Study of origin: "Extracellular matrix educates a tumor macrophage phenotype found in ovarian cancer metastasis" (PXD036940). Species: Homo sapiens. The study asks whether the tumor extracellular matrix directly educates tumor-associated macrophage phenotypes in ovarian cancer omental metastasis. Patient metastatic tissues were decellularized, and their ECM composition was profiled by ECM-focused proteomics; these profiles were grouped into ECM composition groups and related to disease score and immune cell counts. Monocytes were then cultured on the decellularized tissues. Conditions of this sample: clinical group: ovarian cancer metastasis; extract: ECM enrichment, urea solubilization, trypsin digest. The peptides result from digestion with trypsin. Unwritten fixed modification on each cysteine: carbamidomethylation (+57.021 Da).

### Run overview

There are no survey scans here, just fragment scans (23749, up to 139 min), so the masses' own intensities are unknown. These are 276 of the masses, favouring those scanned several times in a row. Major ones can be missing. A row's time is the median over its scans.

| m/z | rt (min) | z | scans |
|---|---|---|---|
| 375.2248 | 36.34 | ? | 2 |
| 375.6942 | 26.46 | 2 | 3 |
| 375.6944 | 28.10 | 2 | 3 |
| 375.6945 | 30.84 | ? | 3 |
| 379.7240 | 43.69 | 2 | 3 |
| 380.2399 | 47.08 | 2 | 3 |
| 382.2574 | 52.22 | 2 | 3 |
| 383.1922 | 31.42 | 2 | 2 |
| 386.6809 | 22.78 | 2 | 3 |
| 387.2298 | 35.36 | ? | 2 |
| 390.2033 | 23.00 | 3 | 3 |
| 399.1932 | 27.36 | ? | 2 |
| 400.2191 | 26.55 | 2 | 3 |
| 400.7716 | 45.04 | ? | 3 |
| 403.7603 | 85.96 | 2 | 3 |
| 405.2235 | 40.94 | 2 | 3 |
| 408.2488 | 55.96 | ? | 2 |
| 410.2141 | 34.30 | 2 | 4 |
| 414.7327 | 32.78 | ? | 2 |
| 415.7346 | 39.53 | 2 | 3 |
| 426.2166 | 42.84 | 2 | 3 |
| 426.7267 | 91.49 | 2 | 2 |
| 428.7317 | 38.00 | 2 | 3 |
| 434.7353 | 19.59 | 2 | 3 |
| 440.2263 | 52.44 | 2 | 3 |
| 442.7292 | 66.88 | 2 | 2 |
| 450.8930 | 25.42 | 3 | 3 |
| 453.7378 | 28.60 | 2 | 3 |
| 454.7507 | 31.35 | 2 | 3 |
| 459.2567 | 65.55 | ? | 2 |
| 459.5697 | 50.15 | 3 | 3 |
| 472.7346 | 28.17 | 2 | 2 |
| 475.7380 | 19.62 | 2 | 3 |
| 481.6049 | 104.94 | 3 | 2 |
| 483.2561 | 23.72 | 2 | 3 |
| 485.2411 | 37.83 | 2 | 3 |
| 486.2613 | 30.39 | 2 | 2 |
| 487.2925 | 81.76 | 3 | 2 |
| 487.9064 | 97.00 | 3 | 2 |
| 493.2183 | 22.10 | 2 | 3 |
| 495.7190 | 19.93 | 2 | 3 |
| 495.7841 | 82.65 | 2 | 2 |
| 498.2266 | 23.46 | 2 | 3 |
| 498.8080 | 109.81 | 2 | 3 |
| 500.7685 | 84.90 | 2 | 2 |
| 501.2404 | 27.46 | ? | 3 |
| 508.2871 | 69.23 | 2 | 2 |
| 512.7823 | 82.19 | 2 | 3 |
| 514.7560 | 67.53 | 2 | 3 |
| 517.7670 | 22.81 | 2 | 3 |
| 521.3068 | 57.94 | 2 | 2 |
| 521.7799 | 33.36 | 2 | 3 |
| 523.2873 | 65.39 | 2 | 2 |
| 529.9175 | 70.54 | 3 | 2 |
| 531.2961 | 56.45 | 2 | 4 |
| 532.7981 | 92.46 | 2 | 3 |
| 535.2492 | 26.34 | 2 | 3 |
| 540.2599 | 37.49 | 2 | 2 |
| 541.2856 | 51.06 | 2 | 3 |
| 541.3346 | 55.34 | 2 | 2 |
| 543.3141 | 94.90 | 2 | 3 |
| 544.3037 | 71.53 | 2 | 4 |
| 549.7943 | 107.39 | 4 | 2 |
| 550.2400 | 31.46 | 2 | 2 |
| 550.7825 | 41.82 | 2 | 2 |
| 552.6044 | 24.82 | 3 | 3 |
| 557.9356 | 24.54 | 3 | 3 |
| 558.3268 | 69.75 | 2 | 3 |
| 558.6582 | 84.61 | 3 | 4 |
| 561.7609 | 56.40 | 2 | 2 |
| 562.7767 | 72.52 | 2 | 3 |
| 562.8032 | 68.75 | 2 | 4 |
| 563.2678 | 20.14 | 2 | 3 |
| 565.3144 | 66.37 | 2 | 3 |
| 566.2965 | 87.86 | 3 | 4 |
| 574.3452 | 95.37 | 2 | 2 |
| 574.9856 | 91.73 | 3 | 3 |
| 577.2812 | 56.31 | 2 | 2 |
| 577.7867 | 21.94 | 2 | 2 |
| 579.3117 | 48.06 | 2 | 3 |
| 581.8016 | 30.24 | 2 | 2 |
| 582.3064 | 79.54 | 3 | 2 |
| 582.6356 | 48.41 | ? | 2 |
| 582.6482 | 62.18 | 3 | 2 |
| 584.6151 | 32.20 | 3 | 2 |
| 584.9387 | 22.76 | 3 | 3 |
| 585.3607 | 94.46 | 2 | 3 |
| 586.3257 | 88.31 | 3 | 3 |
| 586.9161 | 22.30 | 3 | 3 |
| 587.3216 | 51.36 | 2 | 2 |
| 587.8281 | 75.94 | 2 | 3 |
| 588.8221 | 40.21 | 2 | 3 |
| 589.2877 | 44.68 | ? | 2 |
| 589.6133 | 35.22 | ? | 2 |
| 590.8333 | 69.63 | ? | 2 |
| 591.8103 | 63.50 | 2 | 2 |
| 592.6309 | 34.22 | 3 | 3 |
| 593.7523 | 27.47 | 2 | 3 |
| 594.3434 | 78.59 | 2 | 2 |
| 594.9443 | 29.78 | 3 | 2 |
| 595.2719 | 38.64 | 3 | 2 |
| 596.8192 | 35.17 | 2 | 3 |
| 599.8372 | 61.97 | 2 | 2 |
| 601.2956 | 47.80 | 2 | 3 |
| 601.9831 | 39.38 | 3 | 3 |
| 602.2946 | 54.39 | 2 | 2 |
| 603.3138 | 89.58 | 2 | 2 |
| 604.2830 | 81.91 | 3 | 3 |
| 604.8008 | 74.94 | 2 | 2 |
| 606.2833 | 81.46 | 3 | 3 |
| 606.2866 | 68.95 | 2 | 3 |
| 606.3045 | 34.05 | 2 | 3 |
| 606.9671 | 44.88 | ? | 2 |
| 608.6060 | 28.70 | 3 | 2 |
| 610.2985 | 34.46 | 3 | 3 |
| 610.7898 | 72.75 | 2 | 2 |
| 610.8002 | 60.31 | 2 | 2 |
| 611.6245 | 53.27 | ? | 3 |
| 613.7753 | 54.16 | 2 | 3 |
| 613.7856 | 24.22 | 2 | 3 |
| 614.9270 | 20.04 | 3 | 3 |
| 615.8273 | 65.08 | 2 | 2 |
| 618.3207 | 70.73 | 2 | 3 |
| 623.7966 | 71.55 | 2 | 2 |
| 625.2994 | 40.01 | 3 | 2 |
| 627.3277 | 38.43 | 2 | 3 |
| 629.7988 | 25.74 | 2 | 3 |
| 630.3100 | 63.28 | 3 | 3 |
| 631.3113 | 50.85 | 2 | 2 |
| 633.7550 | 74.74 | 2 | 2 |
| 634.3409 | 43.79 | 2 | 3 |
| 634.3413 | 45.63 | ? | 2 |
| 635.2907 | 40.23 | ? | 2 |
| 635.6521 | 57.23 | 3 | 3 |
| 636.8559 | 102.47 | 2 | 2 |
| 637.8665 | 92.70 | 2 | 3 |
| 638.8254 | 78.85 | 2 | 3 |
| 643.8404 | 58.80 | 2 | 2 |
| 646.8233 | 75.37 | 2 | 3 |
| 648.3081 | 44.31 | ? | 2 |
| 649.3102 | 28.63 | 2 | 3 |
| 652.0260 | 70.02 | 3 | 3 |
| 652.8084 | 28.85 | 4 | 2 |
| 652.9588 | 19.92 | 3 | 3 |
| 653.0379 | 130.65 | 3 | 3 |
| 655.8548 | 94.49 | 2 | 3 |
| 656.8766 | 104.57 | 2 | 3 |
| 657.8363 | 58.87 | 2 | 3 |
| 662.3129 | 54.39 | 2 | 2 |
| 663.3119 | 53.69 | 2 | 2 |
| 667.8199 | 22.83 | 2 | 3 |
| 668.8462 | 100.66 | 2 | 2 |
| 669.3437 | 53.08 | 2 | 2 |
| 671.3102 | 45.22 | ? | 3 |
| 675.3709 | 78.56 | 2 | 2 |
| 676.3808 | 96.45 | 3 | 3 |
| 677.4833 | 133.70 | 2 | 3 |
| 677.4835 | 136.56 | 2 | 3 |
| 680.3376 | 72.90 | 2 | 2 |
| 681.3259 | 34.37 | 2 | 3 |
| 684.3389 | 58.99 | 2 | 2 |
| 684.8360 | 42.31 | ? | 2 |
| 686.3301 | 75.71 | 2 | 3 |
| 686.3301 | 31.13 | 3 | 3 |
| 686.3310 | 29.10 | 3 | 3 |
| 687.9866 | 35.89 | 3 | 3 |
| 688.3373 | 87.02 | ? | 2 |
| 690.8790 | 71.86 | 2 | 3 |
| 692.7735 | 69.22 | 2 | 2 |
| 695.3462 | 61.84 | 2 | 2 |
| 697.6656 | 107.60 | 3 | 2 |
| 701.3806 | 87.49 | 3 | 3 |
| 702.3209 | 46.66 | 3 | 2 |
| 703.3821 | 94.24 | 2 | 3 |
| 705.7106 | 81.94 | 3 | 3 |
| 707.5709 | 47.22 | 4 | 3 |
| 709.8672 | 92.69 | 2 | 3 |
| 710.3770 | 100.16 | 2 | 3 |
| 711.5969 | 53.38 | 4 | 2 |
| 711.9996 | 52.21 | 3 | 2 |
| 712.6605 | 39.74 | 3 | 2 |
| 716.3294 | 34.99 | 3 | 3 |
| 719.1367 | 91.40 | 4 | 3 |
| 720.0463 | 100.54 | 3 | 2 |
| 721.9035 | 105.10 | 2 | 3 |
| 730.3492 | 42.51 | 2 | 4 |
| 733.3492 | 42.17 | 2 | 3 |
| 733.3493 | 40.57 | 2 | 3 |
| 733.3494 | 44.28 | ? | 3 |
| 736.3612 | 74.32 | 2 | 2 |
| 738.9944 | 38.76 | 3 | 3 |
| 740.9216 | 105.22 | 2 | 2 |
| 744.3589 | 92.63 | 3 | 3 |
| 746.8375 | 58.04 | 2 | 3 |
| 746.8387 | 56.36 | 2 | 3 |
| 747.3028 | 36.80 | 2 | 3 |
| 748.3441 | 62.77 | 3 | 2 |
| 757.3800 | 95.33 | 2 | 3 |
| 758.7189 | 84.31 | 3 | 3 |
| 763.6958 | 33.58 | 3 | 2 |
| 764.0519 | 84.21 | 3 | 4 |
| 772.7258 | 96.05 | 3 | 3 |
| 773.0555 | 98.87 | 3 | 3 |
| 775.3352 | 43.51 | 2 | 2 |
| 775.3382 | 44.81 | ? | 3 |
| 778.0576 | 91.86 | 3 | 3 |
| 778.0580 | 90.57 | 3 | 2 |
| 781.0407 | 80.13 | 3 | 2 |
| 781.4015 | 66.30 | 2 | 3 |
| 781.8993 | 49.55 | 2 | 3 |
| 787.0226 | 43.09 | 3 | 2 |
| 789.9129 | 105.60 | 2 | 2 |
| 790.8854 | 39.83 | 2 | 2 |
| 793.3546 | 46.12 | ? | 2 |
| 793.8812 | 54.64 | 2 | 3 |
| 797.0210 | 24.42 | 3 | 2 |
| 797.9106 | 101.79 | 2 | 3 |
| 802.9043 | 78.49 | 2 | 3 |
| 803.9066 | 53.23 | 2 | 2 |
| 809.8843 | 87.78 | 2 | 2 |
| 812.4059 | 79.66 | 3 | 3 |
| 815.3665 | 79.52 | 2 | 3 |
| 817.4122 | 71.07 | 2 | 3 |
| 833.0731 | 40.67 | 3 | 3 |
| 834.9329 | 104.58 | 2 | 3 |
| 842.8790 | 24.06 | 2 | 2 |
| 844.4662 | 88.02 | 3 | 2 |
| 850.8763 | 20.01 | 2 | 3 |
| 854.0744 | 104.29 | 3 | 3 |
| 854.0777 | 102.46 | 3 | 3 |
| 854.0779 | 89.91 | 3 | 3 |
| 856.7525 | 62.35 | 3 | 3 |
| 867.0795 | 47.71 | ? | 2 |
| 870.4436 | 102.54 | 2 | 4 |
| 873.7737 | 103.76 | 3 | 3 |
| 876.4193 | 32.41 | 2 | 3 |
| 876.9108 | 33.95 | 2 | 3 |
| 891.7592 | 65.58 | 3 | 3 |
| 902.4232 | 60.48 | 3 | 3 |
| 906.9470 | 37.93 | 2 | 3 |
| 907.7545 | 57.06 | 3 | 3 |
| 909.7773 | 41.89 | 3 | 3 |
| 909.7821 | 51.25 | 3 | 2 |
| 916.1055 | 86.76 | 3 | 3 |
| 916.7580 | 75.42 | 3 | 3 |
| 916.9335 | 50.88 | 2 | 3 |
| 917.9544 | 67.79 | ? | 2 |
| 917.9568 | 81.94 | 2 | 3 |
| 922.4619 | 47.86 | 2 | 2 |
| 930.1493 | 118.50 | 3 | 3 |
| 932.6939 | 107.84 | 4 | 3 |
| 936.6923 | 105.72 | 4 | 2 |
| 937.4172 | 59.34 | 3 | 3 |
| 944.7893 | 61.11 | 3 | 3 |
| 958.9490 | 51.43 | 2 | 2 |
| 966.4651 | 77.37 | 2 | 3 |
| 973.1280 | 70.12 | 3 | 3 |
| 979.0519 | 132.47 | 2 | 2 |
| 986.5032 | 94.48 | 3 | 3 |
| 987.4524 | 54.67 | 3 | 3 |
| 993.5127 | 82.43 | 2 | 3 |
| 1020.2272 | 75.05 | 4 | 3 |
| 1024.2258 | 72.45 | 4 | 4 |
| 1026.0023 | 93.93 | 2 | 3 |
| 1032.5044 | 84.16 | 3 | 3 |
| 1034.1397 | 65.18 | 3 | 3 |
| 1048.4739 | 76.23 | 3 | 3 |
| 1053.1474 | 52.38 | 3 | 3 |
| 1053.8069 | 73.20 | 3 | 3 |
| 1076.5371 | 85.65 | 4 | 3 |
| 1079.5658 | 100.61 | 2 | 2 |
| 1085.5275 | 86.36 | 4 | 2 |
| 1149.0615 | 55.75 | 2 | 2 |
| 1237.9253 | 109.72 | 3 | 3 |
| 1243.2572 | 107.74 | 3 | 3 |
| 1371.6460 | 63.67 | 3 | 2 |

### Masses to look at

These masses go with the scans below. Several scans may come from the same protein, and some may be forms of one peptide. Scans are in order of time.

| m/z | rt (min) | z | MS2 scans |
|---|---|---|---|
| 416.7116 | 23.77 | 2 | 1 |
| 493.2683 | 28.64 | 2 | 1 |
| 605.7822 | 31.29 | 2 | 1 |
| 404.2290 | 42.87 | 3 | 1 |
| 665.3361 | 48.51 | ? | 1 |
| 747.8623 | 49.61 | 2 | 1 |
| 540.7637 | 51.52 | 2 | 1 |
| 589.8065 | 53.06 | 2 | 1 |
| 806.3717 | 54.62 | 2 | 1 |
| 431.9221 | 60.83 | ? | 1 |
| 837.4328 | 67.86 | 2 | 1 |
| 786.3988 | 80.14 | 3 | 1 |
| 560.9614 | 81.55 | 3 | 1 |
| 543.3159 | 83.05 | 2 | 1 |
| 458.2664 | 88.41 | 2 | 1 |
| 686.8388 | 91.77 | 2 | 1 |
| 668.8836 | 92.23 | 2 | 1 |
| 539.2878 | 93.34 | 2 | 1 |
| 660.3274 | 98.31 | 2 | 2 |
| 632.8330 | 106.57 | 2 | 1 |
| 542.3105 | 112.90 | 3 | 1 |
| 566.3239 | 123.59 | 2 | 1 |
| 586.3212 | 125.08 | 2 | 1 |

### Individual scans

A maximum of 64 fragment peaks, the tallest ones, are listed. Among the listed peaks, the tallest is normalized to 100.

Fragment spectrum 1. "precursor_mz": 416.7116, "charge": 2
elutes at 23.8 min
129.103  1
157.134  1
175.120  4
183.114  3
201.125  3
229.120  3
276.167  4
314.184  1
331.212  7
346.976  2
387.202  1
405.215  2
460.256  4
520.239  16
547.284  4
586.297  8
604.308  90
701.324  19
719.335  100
Ions assigned:
| m/z | ion |
|---|---|
| 175.12 | y1 |
| 201.13 | a2 |
| 229.12 | b2 |
| 276.17 | y2 |
| 387.20 | y3-H2O |
| 405.22 | y3 |
| 586.30 | y5-H2O |
| 604.31 | y5 |
| 701.32 | y6-H2O |
| 719.34 | y6 |
Ranking:
1. LDQAETR - 99%

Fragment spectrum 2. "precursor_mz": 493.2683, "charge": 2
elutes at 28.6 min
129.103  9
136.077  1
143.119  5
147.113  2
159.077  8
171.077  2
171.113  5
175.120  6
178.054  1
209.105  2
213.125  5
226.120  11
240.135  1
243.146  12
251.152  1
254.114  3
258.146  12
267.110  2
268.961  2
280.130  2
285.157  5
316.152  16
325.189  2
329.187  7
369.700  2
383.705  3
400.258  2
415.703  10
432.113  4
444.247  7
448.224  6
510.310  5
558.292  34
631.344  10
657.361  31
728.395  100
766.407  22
Ions assigned:
| m/z | ion |
|---|---|
| 143.12 | int VA-CO |
| 159.08 | b2 |
| 171.11 | int VA |
| 240.14 | b3-H2O |
| 243.15 | int NK |
| 258.15 | b3 |
| 285.16 | int AVN |
| 316.15 | y3 |
| 329.19 | b4 |
| 444.25 | y4 |
| 558.29 | y5 |
| 657.36 | y6 |
| 728.40 | y7 |
Ranking:
1. TGVAVNKPAE - 99%

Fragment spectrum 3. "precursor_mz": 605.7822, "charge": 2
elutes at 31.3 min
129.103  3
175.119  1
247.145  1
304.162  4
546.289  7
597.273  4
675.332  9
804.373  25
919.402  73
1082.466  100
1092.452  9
Ions assigned:
| m/z | ion |
|---|---|
| 175.12 | y1 |
| 304.16 | y2 |
| 546.29 | y4 |
| 597.27 | precursor-NH3 2+ |
| 675.33 | y5 |
| 804.37 | y6 |
| 919.40 | y7 |
| 1082.47 | y8 |
Ranking:
1. KYDEELEER - 99%

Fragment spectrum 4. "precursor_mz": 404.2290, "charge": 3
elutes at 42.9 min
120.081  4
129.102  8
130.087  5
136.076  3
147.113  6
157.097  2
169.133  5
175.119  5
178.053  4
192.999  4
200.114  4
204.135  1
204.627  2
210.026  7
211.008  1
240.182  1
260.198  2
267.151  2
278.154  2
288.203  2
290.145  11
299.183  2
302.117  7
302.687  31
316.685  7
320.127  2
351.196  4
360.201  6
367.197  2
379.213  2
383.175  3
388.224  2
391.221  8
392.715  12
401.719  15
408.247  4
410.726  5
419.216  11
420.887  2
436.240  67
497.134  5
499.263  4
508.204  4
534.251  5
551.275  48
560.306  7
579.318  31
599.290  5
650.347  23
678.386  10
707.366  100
Ions assigned:
| m/z | ion |
|---|---|
| 129.10 | y1-H2O |
| 130.09 | y1-NH3 |
| 147.11 | y1 |
| 200.11 | b1 |
| 260.20 | y2 |
| 267.15 | b4 2+ |
| 299.18 | b2 |
| 302.12 | int STM-H2O |
| 316.69 | b5 2+ |
| 320.13 | int STM |
| 351.20 | b6-H2O 2+ |
| 360.20 | b6 2+ |
| 388.22 | y7 2+ |
| 401.72 | b7-H2O 2+ |
| 408.25 | a3 |
| 410.73 | b7 2+ |
| 419.22 | b3-NH3 |
| 436.24 | b3 |
| 579.32 | y5 |
| 678.39 | y6 |
Ranking:
1. [Carbamyl]-RVHPVSTMIK - 85%

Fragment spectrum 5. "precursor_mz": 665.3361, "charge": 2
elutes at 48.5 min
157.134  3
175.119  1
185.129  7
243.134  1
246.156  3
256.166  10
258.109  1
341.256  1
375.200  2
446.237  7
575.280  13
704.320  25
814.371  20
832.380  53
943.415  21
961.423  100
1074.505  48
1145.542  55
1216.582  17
Ions assigned:
| m/z | ion |
|---|---|
| 157.13 | a2 |
| 175.12 | y1 |
| 185.13 | b2 |
| 243.13 | int LE |
| 246.16 | y2 |
| 256.17 | b3 |
| 258.11 | int EQ |
| 375.20 | y3 |
| 446.24 | y4 |
| 575.28 | y5 |
| 704.32 | y6 |
| 814.37 | y7-H2O |
| 832.38 | y7 |
| 943.42 | y8-H2O |
| 961.42 | y8 |
| 1074.51 | y9 |
| 1145.54 | y10 |
| 1216.58 | y11 |
Ranking:
1. LAALEQEEAEAR - 99%

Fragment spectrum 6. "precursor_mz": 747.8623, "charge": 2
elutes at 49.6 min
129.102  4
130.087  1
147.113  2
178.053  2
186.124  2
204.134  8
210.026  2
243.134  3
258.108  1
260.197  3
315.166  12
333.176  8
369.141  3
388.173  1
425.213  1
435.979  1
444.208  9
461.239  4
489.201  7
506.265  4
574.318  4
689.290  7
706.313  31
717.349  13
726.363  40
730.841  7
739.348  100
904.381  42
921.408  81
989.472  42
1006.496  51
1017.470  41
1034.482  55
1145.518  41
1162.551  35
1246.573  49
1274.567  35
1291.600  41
Ions assigned:
| m/z | ion |
|---|---|
| 129.10 | y1-H2O |
| 130.09 | y1-NH3 |
| 147.11 | y1 |
| 186.12 | y2-H2O |
| 204.13 | y2 |
| 258.11 | int QE |
| 315.17 | y3-H2O |
| 333.18 | y3 |
| 388.17 | b6-H2O 2+ |
| 444.21 | y4-NH3 |
| 461.24 | y4 |
| 574.32 | y5 |
| 689.29 | b5-NH3 |
| 706.31 | b5 |
| 739.35 | precursor-NH3 2+ |
| 904.38 | b7-NH3 |
| 921.41 | b7 |
| 1006.50 | a8 |
| 1017.47 | b8-NH3 |
| 1034.48 | b8 |
| 1145.52 | b9-NH3 |
| 1162.55 | b9 |
| 1274.57 | b10-NH3 |
| 1291.60 | b10 |
Ranking:
1. [Carbamyl]-REFTESQLQEGK - 45%

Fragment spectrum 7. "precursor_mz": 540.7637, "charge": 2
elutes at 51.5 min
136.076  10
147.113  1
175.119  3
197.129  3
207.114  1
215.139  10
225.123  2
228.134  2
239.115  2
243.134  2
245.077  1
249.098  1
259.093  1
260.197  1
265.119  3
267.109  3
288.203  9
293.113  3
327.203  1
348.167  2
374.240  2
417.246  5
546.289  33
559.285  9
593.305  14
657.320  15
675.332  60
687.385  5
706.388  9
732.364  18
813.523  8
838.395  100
Ions assigned:
| m/z | ion |
|---|---|
| 136.08 | imm. Y |
| 175.12 | y1 |
| 215.14 | a2 |
| 225.12 | b2-H2O |
| 243.13 | b2 |
| 259.09 | int EE |
| 265.12 | int YE-CO |
| 288.20 | y2 |
| 293.11 | int YE |
| 417.25 | y3 |
| 546.29 | y4 |
| 657.32 | y5-H2O |
| 675.33 | y5 |
| 838.40 | y6 |
Ranking:
1. ELYEEELR - 99%

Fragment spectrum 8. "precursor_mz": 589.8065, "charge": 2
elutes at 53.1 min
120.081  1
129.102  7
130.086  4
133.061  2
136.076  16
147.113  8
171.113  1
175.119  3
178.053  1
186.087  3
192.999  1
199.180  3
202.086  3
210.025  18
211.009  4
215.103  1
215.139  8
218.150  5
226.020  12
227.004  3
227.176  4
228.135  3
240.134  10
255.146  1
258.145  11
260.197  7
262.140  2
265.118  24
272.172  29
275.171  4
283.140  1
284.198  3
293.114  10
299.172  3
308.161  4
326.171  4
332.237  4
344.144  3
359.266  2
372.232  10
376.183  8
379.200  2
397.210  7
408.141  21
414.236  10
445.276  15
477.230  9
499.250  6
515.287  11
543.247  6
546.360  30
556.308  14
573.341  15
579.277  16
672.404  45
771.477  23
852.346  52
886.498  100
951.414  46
Ions assigned:
| m/z | ion |
|---|---|
| 129.10 | y1-H2O |
| 130.09 | y1-NH3 |
| 136.08 | imm. Y |
| 147.11 | y1 |
| 171.11 | int GL |
| 186.09 | int QG |
| 215.10 | int DV |
| 228.14 | int VQ |
| 258.15 | y2-NH3 |
| 265.12 | a2 |
| 275.17 | y2 |
| 293.11 | b2 |
| 299.17 | int QGL |
| 344.14 | int EDV |
| 408.14 | b3 |
| 445.28 | y4 |
| 556.31 | y5-NH3 |
| 573.34 | y5 |
| 672.40 | y6 |
| 771.48 | y7 |
| 886.50 | y8 |
Ranking:
1. YEDVVQGLQK - 99%

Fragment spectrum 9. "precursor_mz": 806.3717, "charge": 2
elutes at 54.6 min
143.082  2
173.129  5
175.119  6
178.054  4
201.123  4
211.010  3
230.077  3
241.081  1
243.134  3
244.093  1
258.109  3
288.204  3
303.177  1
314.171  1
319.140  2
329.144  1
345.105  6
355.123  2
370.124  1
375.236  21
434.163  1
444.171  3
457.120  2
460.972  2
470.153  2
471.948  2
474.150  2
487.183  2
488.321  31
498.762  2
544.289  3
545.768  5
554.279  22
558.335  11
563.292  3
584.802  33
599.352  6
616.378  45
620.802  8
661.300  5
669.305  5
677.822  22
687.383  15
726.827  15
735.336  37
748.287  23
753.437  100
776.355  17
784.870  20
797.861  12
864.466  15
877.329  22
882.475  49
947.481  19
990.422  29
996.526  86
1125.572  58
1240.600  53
Ions assigned:
| m/z | ion |
|---|---|
| 143.08 | b1 |
| 173.13 | int LS-CO |
| 175.12 | y1 |
| 201.12 | int LS |
| 230.08 | int DN |
| 244.09 | int EN |
| 258.11 | b2 |
| 288.20 | y2 |
| 345.11 | int DND |
| 355.12 | b3-NH3 |
| 375.24 | y3 |
| 470.15 | b4-NH3 |
| 474.15 | int DNDE |
| 487.18 | b4 |
| 488.32 | y4 |
| 498.76 | y8 2+ |
| 554.28 | y9-H2O 2+ |
| 563.29 | y9 2+ |
| 599.35 | y5-NH3 |
| 616.38 | y5 |
| 620.80 | y10 2+ |
| 669.31 | y11-NH3 2+ |
| 677.82 | y11 2+ |
| 726.83 | y12-NH3 2+ |
| 735.34 | y12 2+ |
| 753.44 | y6 |
| 797.86 | precursor-NH3 2+ |
| 864.47 | y7-H2O |
| 882.48 | y7 |
| 996.53 | y8 |
| 1125.57 | y9 |
| 1240.60 | y10 |
Ranking:
1. [Carbamyl]-VDNDENEHQLSLR - 85%

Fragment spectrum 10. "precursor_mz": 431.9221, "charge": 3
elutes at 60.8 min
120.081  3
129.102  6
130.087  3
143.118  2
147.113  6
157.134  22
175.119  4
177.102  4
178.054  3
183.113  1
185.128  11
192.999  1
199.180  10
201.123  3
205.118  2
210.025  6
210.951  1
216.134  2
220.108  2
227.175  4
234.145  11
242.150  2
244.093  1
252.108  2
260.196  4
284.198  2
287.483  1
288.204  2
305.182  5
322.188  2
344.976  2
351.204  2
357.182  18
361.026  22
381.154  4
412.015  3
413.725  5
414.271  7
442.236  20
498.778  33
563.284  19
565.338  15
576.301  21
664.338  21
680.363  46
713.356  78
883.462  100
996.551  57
Ions assigned:
| m/z | ion |
|---|---|
| 129.10 | y1-H2O |
| 130.09 | y1-NH3 |
| 147.11 | y1 |
| 157.13 | a2 |
| 185.13 | b2 |
| 199.18 | int IL-CO |
| 216.13 | y2-H2O |
| 227.18 | int IL |
| 234.15 | y2 |
| 244.09 | int NE |
| 252.11 | int HN |
| 284.20 | int ILG |
| 357.18 | y6 2+ |
| 381.15 | int HNE |
| 413.73 | y7 2+ |
| 442.24 | y8 2+ |
| 498.78 | y9 2+ |
| 576.30 | y5 |
| 713.36 | y6 |
| 883.46 | y8 |
| 996.55 | y9 |
Ranking:
1. LAILGIHNEVSK - 99%

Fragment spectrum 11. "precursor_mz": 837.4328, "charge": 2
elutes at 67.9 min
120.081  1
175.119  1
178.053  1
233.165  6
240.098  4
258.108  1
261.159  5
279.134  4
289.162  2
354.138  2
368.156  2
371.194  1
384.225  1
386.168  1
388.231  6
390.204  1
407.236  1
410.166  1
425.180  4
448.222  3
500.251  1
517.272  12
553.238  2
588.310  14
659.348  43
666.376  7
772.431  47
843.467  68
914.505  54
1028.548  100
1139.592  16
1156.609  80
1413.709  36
Ions assigned:
| m/z | ion |
|---|---|
| 120.08 | imm. F |
| 175.12 | y1 |
| 233.17 | a2 |
| 240.10 | int EQ-H2O |
| 258.11 | int EQ |
| 261.16 | b2 |
| 289.16 | y2 |
| 368.16 | int EQQ-H2O |
| 371.19 | int LEQ |
| 386.17 | int EQQ |
| 388.23 | y3 |
| 390.20 | b3 |
| 500.25 | b4-H2O |
| 517.27 | y4 |
| 588.31 | y5 |
| 659.35 | y6 |
| 772.43 | y7 |
| 843.47 | y8 |
| 914.51 | y9 |
| 1028.55 | y10 |
| 1139.59 | b11-H2O |
| 1156.61 | y11 |
| 1413.71 | y13 |
Ranking:
1. FLEQQNAALAAEVNR - 99%

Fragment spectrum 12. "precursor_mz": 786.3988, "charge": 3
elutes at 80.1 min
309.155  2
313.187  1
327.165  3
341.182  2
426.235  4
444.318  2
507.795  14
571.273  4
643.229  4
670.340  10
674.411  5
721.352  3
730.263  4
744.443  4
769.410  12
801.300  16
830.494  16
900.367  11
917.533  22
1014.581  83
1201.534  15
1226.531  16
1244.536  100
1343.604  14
Ions assigned:
| m/z | ion |
|---|---|
| 327.17 | b3-H2O |
| 341.18 | int VPSG |
| 426.24 | b4-H2O |
| 444.32 | y4 |
| 507.80 | y10 2+ |
| 571.27 | int PSGVTE |
| 674.41 | y6 |
| 830.49 | y8 |
| 917.53 | y9 |
| 1014.58 | y10 |
| 1226.53 | b12-H2O |
| 1244.54 | b12 |
| 1343.60 | b13 |
Ranking:
1. [Carbamyl]-VTTVASHTSDSDVPSGVTEVVVK - 35%

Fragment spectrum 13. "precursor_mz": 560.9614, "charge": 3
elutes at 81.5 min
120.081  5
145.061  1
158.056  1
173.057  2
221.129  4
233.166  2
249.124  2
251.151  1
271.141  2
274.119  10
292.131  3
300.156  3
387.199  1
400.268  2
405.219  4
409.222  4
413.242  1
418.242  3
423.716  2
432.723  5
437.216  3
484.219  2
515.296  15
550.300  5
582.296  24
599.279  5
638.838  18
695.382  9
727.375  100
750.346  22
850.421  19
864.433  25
Ions assigned:
| m/z | ion |
|---|---|
| 120.08 | imm. F |
| 145.06 | b1 |
| 251.15 | int LH |
| 274.12 | b2-H2O |
| 292.13 | b2 |
| 300.16 | int IGE |
| 400.27 | y3 |
| 405.22 | b3 |
| 413.24 | int IIGE |
| 423.72 | y7-H2O 2+ |
| 432.72 | y7 2+ |
| 437.22 | int GELH |
| 484.22 | int PDDR |
| 515.30 | y4 |
| 582.30 | y10 2+ |
| 638.84 | y11 2+ |
| 695.38 | y12 2+ |
| 727.38 | y6 |
| 864.43 | y7 |
Ranking:
1. [Carbamyl]-TFIIGELHPDDRPK - 85%

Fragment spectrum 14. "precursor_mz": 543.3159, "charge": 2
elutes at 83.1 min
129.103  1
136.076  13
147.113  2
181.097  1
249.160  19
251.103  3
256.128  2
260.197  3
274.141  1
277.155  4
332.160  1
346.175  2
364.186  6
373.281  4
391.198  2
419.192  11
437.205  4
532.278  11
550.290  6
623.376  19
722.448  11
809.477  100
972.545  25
Ions assigned:
| m/z | ion |
|---|---|
| 129.10 | y1-H2O |
| 136.08 | imm. Y |
| 147.11 | y1 |
| 249.16 | a2 |
| 251.10 | int YS |
| 256.13 | int SVS-H2O |
| 260.20 | y2 |
| 274.14 | int SVS |
| 277.16 | b2 |
| 346.18 | b3-H2O |
| 364.19 | b3 |
| 373.28 | y3 |
| 437.21 | int YSVS |
| 532.28 | b5-H2O |
| 550.29 | b5 |
| 623.38 | y5 |
| 722.45 | y6 |
| 809.48 | y7 |
| 972.55 | y8 |
Ranking:
1. LYSVSYLLK - 99%

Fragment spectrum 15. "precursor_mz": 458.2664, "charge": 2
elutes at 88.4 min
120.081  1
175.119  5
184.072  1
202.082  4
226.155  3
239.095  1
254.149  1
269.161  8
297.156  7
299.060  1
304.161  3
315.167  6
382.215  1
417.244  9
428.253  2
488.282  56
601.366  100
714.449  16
Ions assigned:
| m/z | ion |
|---|---|
| 175.12 | y1 |
| 184.07 | b2-H2O |
| 202.08 | b2 |
| 297.16 | b3-H2O |
| 304.16 | y2 |
| 315.17 | b3 |
| 417.24 | y3 |
| 428.25 | b4 |
| 488.28 | y4 |
| 601.37 | y5 |
| 714.45 | y6 |
Ranking:
1. [Carbamyl]-GTLLALER - 85%

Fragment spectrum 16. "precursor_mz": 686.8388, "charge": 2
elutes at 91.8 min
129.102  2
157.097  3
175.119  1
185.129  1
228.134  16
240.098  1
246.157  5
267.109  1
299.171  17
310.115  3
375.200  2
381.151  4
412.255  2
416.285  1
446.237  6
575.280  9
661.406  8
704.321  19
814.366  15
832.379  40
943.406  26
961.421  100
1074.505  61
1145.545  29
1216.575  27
Relative to scan 5, the neutral mass is about 43.01 Da heavier. The peaks in common include scan 5's y4, y5, y6, y7, y8, y9, y10 and y11. Moved by the same mass: scan 5's b2 to 228.13, b3 to 299.17.
Ions assigned:
| m/z | ion |
|---|---|
| 129.10 | a1 |
| 157.10 | b1 |
| 175.12 | y1 |
| 185.13 | int AL |
| 228.13 | b2 |
| 246.16 | y2 |
| 299.17 | b3 |
| 375.20 | y3 |
| 412.26 | b4 |
| 446.24 | y4 |
| 575.28 | y5 |
| 704.32 | y6 |
| 814.37 | y7-H2O |
| 832.38 | y7 |
| 943.41 | y8-H2O |
| 961.42 | y8 |
| 1074.51 | y9 |
| 1145.55 | y10 |
| 1216.58 | y11 |
Ranking:
1. [Carbamyl]-LAALEQEEAEAR - 85%

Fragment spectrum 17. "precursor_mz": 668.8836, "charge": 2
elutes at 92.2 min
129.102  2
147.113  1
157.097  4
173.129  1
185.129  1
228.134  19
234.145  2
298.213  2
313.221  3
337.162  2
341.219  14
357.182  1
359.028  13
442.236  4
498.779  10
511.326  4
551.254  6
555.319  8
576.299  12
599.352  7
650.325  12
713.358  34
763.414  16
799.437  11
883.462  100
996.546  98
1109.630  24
Against scan 10, this peptide measures about 43.01 Da heavier. Recurring here: scan 10's y2, y5, y6, y6 2+, y8, y8 2+, y9 and y9 2+. Shifted by that mass: that scan's b2 to 228.13.
Ions assigned:
| m/z | ion |
|---|---|
| 129.10 | a1 |
| 147.11 | y1 |
| 157.10 | b1 |
| 185.13 | int AI |
| 228.13 | b2 |
| 234.15 | y2 |
| 298.21 | int AIL |
| 313.22 | a3 |
| 341.22 | b3 |
| 357.18 | y6 2+ |
| 442.24 | y8 2+ |
| 498.78 | y9 2+ |
| 511.33 | b5 |
| 555.32 | y10 2+ |
| 576.30 | y5 |
| 713.36 | y6 |
| 883.46 | y8 |
| 996.55 | y9 |
| 1109.63 | y10 |
Ranking:
1. [Carbamyl]-LAILGIHNEVSK - 85%

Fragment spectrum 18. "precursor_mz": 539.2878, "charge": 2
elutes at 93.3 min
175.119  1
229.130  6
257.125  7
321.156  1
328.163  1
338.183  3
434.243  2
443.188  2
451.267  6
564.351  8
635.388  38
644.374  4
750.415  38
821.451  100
Ions assigned:
| m/z | ion |
|---|---|
| 175.12 | y1 |
| 229.13 | a3 |
| 257.13 | b3 |
| 321.16 | y2-NH3 |
| 328.16 | b4 |
| 338.18 | y2 |
| 434.24 | y3-NH3 |
| 443.19 | b5 |
| 451.27 | y3 |
| 564.35 | y4 |
| 635.39 | y5 |
| 750.42 | y6 |
| 821.45 | y7 |
Ranking:
1. [Carbamyl]-GGVADALLYR - 85%

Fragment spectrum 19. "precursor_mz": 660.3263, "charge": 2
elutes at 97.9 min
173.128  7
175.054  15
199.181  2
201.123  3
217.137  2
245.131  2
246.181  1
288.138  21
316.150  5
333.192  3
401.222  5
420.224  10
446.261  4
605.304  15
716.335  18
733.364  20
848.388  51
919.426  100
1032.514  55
Ions assigned:
| m/z | ion |
|---|---|
| 175.05 | b1 |
| 288.14 | b2 |
| 333.19 | y2 |
| 401.22 | b3 |
| 420.22 | y3 |
| 605.30 | y5 |
| 716.34 | y6-NH3 |
| 733.36 | y6 |
| 848.39 | y7 |
| 919.43 | y8 |
| 1032.51 | y9 |
Ranking:
1. [Carbamyl]-MLLADQGQSWK - 90%

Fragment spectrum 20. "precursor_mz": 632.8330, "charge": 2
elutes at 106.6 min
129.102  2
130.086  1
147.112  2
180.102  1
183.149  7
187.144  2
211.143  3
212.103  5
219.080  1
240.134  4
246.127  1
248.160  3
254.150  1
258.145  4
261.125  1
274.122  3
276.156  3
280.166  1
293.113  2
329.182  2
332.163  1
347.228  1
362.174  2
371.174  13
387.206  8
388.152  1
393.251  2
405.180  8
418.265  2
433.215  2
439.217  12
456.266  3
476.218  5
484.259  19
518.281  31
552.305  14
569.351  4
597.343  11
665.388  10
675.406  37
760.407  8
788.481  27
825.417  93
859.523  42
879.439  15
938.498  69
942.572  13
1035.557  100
Ions assigned:
| m/z | ion |
|---|---|
| 129.10 | y1-H2O |
| 130.09 | y1-NH3 |
| 147.11 | y1 |
| 183.15 | int PL-CO |
| 211.14 | int PL |
| 212.10 | b2-H2O |
| 246.13 | int LC-CO |
| 258.15 | y2-H2O |
| 274.12 | int LC |
| 276.16 | y2 |
| 293.11 | int YE |
| 371.17 | int PLC |
| 387.21 | int LCI |
| 439.22 | y3 |
| 484.26 | int PLCI |
| 518.28 | y8 2+ |
| 552.31 | y4 |
| 597.34 | int PLCIL |
| 665.39 | y5 |
| 760.41 | int PLCILY |
| 825.42 | y6 |
| 938.50 | y7 |
| 1035.56 | y8 |
Ranking:
1. [Carbamyl]-SVPLCILYEK - 85%

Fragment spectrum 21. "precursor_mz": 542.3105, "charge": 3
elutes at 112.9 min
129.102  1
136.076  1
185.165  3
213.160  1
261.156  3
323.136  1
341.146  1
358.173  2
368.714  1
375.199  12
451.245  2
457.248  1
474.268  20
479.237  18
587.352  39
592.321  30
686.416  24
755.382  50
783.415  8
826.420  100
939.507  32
Ions assigned:
| m/z | ion |
|---|---|
| 129.10 | y1-H2O |
| 136.08 | imm. Y |
| 185.17 | int LV-CO |
| 213.16 | int LV |
| 261.16 | y2 |
| 358.17 | y3-NH3 |
| 375.20 | y3 |
| 451.25 | a4 |
| 474.27 | y4 |
| 479.24 | b4 |
| 587.35 | y5 |
| 592.32 | b5 |
| 686.42 | y6 |
| 755.38 | b6 |
| 826.42 | b7 |
| 939.51 | b8 |
Ranking:
1. [Carbamyl]-GLQHLYALVLVNNK - 85%

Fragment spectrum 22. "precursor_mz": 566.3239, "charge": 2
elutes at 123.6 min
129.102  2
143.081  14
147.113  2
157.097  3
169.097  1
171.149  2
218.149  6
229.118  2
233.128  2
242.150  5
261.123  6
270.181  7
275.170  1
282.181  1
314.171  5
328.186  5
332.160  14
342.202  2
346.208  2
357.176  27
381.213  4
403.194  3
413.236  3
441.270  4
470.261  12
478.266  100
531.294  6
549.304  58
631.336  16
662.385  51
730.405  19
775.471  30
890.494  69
Ions assigned:
| m/z | ion |
|---|---|
| 129.10 | y1-H2O |
| 143.08 | b1 |
| 147.11 | y1 |
| 169.10 | int AP |
| 218.15 | y2 |
| 229.12 | int DL |
| 233.13 | int PY-CO |
| 242.15 | b2 |
| 261.12 | int PY |
| 282.18 | int LAP |
| 328.19 | int VDL |
| 332.16 | int APY |
| 342.20 | int DLL |
| 357.18 | b3 |
| 381.21 | y3 |
| 403.19 | int APYA |
| 413.24 | int DLLA |
| 441.27 | int VDLL |
| 470.26 | b4 |
| 478.27 | y4 |
| 549.30 | y5 |
| 662.39 | y6 |
| 775.47 | y7 |
| 890.49 | y8 |
Ranking:
1. [Carbamyl]-VVDLLAPYAK - 90%

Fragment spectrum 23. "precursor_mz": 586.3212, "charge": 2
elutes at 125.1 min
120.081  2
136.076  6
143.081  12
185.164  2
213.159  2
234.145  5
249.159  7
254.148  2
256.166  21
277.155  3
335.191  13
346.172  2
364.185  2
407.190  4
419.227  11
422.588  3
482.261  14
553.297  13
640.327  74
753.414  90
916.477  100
Ions assigned:
| m/z | ion |
|---|---|
| 120.08 | imm. F |
| 136.08 | imm. Y |
| 143.08 | b1 |
| 234.15 | y2 |
| 256.17 | b2 |
| 277.16 | y5 2+ |
| 335.19 | y3 |
| 364.19 | int YLS |
| 407.19 | int SAFT |
| 419.23 | b3 |
| 482.26 | y4 |
| 553.30 | y5 |
| 640.33 | y6 |
| 753.41 | y7 |
| 916.48 | y8 |
Ranking:
1. [Carbamyl]-VLYLSAFTSK - 85%

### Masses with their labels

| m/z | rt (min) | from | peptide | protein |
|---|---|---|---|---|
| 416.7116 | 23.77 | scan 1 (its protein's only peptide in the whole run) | LDQAETR | DOCK10 (rests on one peptide) |
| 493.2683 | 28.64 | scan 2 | TGVAVNKPAE | FLNA |
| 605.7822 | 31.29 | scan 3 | KYDEELEER | TAGLN |
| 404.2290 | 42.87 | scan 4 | [Carbamyl]-RVHPVSTMIK | LDHA |
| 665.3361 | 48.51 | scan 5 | LAALEQEEAEAR | PPL |
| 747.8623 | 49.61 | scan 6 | [Carbamyl]-REFTESQLQEGK (only a guess) | TAGLN, if the peptide is right |
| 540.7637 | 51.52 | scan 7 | ELYEEELR | DES |
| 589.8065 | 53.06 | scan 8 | YEDVVQGLQK | PPL |
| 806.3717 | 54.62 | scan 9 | [Carbamyl]-VDNDENEHQLSLR | NPM1 |
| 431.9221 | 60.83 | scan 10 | LAILGIHNEVSK | ACTN1 |
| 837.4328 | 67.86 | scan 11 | FLEQQNAALAAEVNR | DES |
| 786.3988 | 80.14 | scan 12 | [Carbamyl]-VTTVASHTSDSDVPSGVTEVVVK (only a guess) | CLU, if the peptide is right |
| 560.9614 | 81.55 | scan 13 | [Carbamyl]-TFIIGELHPDDRPK | CYB5A |
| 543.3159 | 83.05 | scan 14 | LYSVSYLLK | FLNA |
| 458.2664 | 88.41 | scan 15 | [Carbamyl]-GTLLALER | THBS1 |
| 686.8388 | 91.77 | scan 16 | [Carbamyl]-LAALEQEEAEAR | PPL |
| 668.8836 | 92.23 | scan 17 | [Carbamyl]-LAILGIHNEVSK | ACTN1 |
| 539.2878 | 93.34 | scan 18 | [Carbamyl]-GGVADALLYR | COX7A2 |
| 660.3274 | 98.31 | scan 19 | [Carbamyl]-MLLADQGQSWK | GSTP1 |
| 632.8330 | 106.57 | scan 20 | [Carbamyl]-SVPLCILYEK | TGM2 |
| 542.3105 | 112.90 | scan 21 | [Carbamyl]-GLQHLYALVLVNNK | BGN |
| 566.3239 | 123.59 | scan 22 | [Carbamyl]-VVDLLAPYAK | ATP5F1B |
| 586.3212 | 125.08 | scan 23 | [Carbamyl]-VLYLSAFTSK | THY1 |

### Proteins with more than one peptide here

- Scans 2 and 14: 2 peptides of Filamin-A (FLNA, P21333). These scans cover residues 685-694 and 2613-2621 of its 2647 residues.
- Scans 5, 8 and 16: 2 peptides of Periplakin (PPL, O60437). These scans cover residues 374-383 and 1427-1438 of its 1756 residues.
- Scans 7 and 11: 2 peptides of Desmin (DES, P17661). These scans cover residues 128-142 and 153-160 of its 470 residues.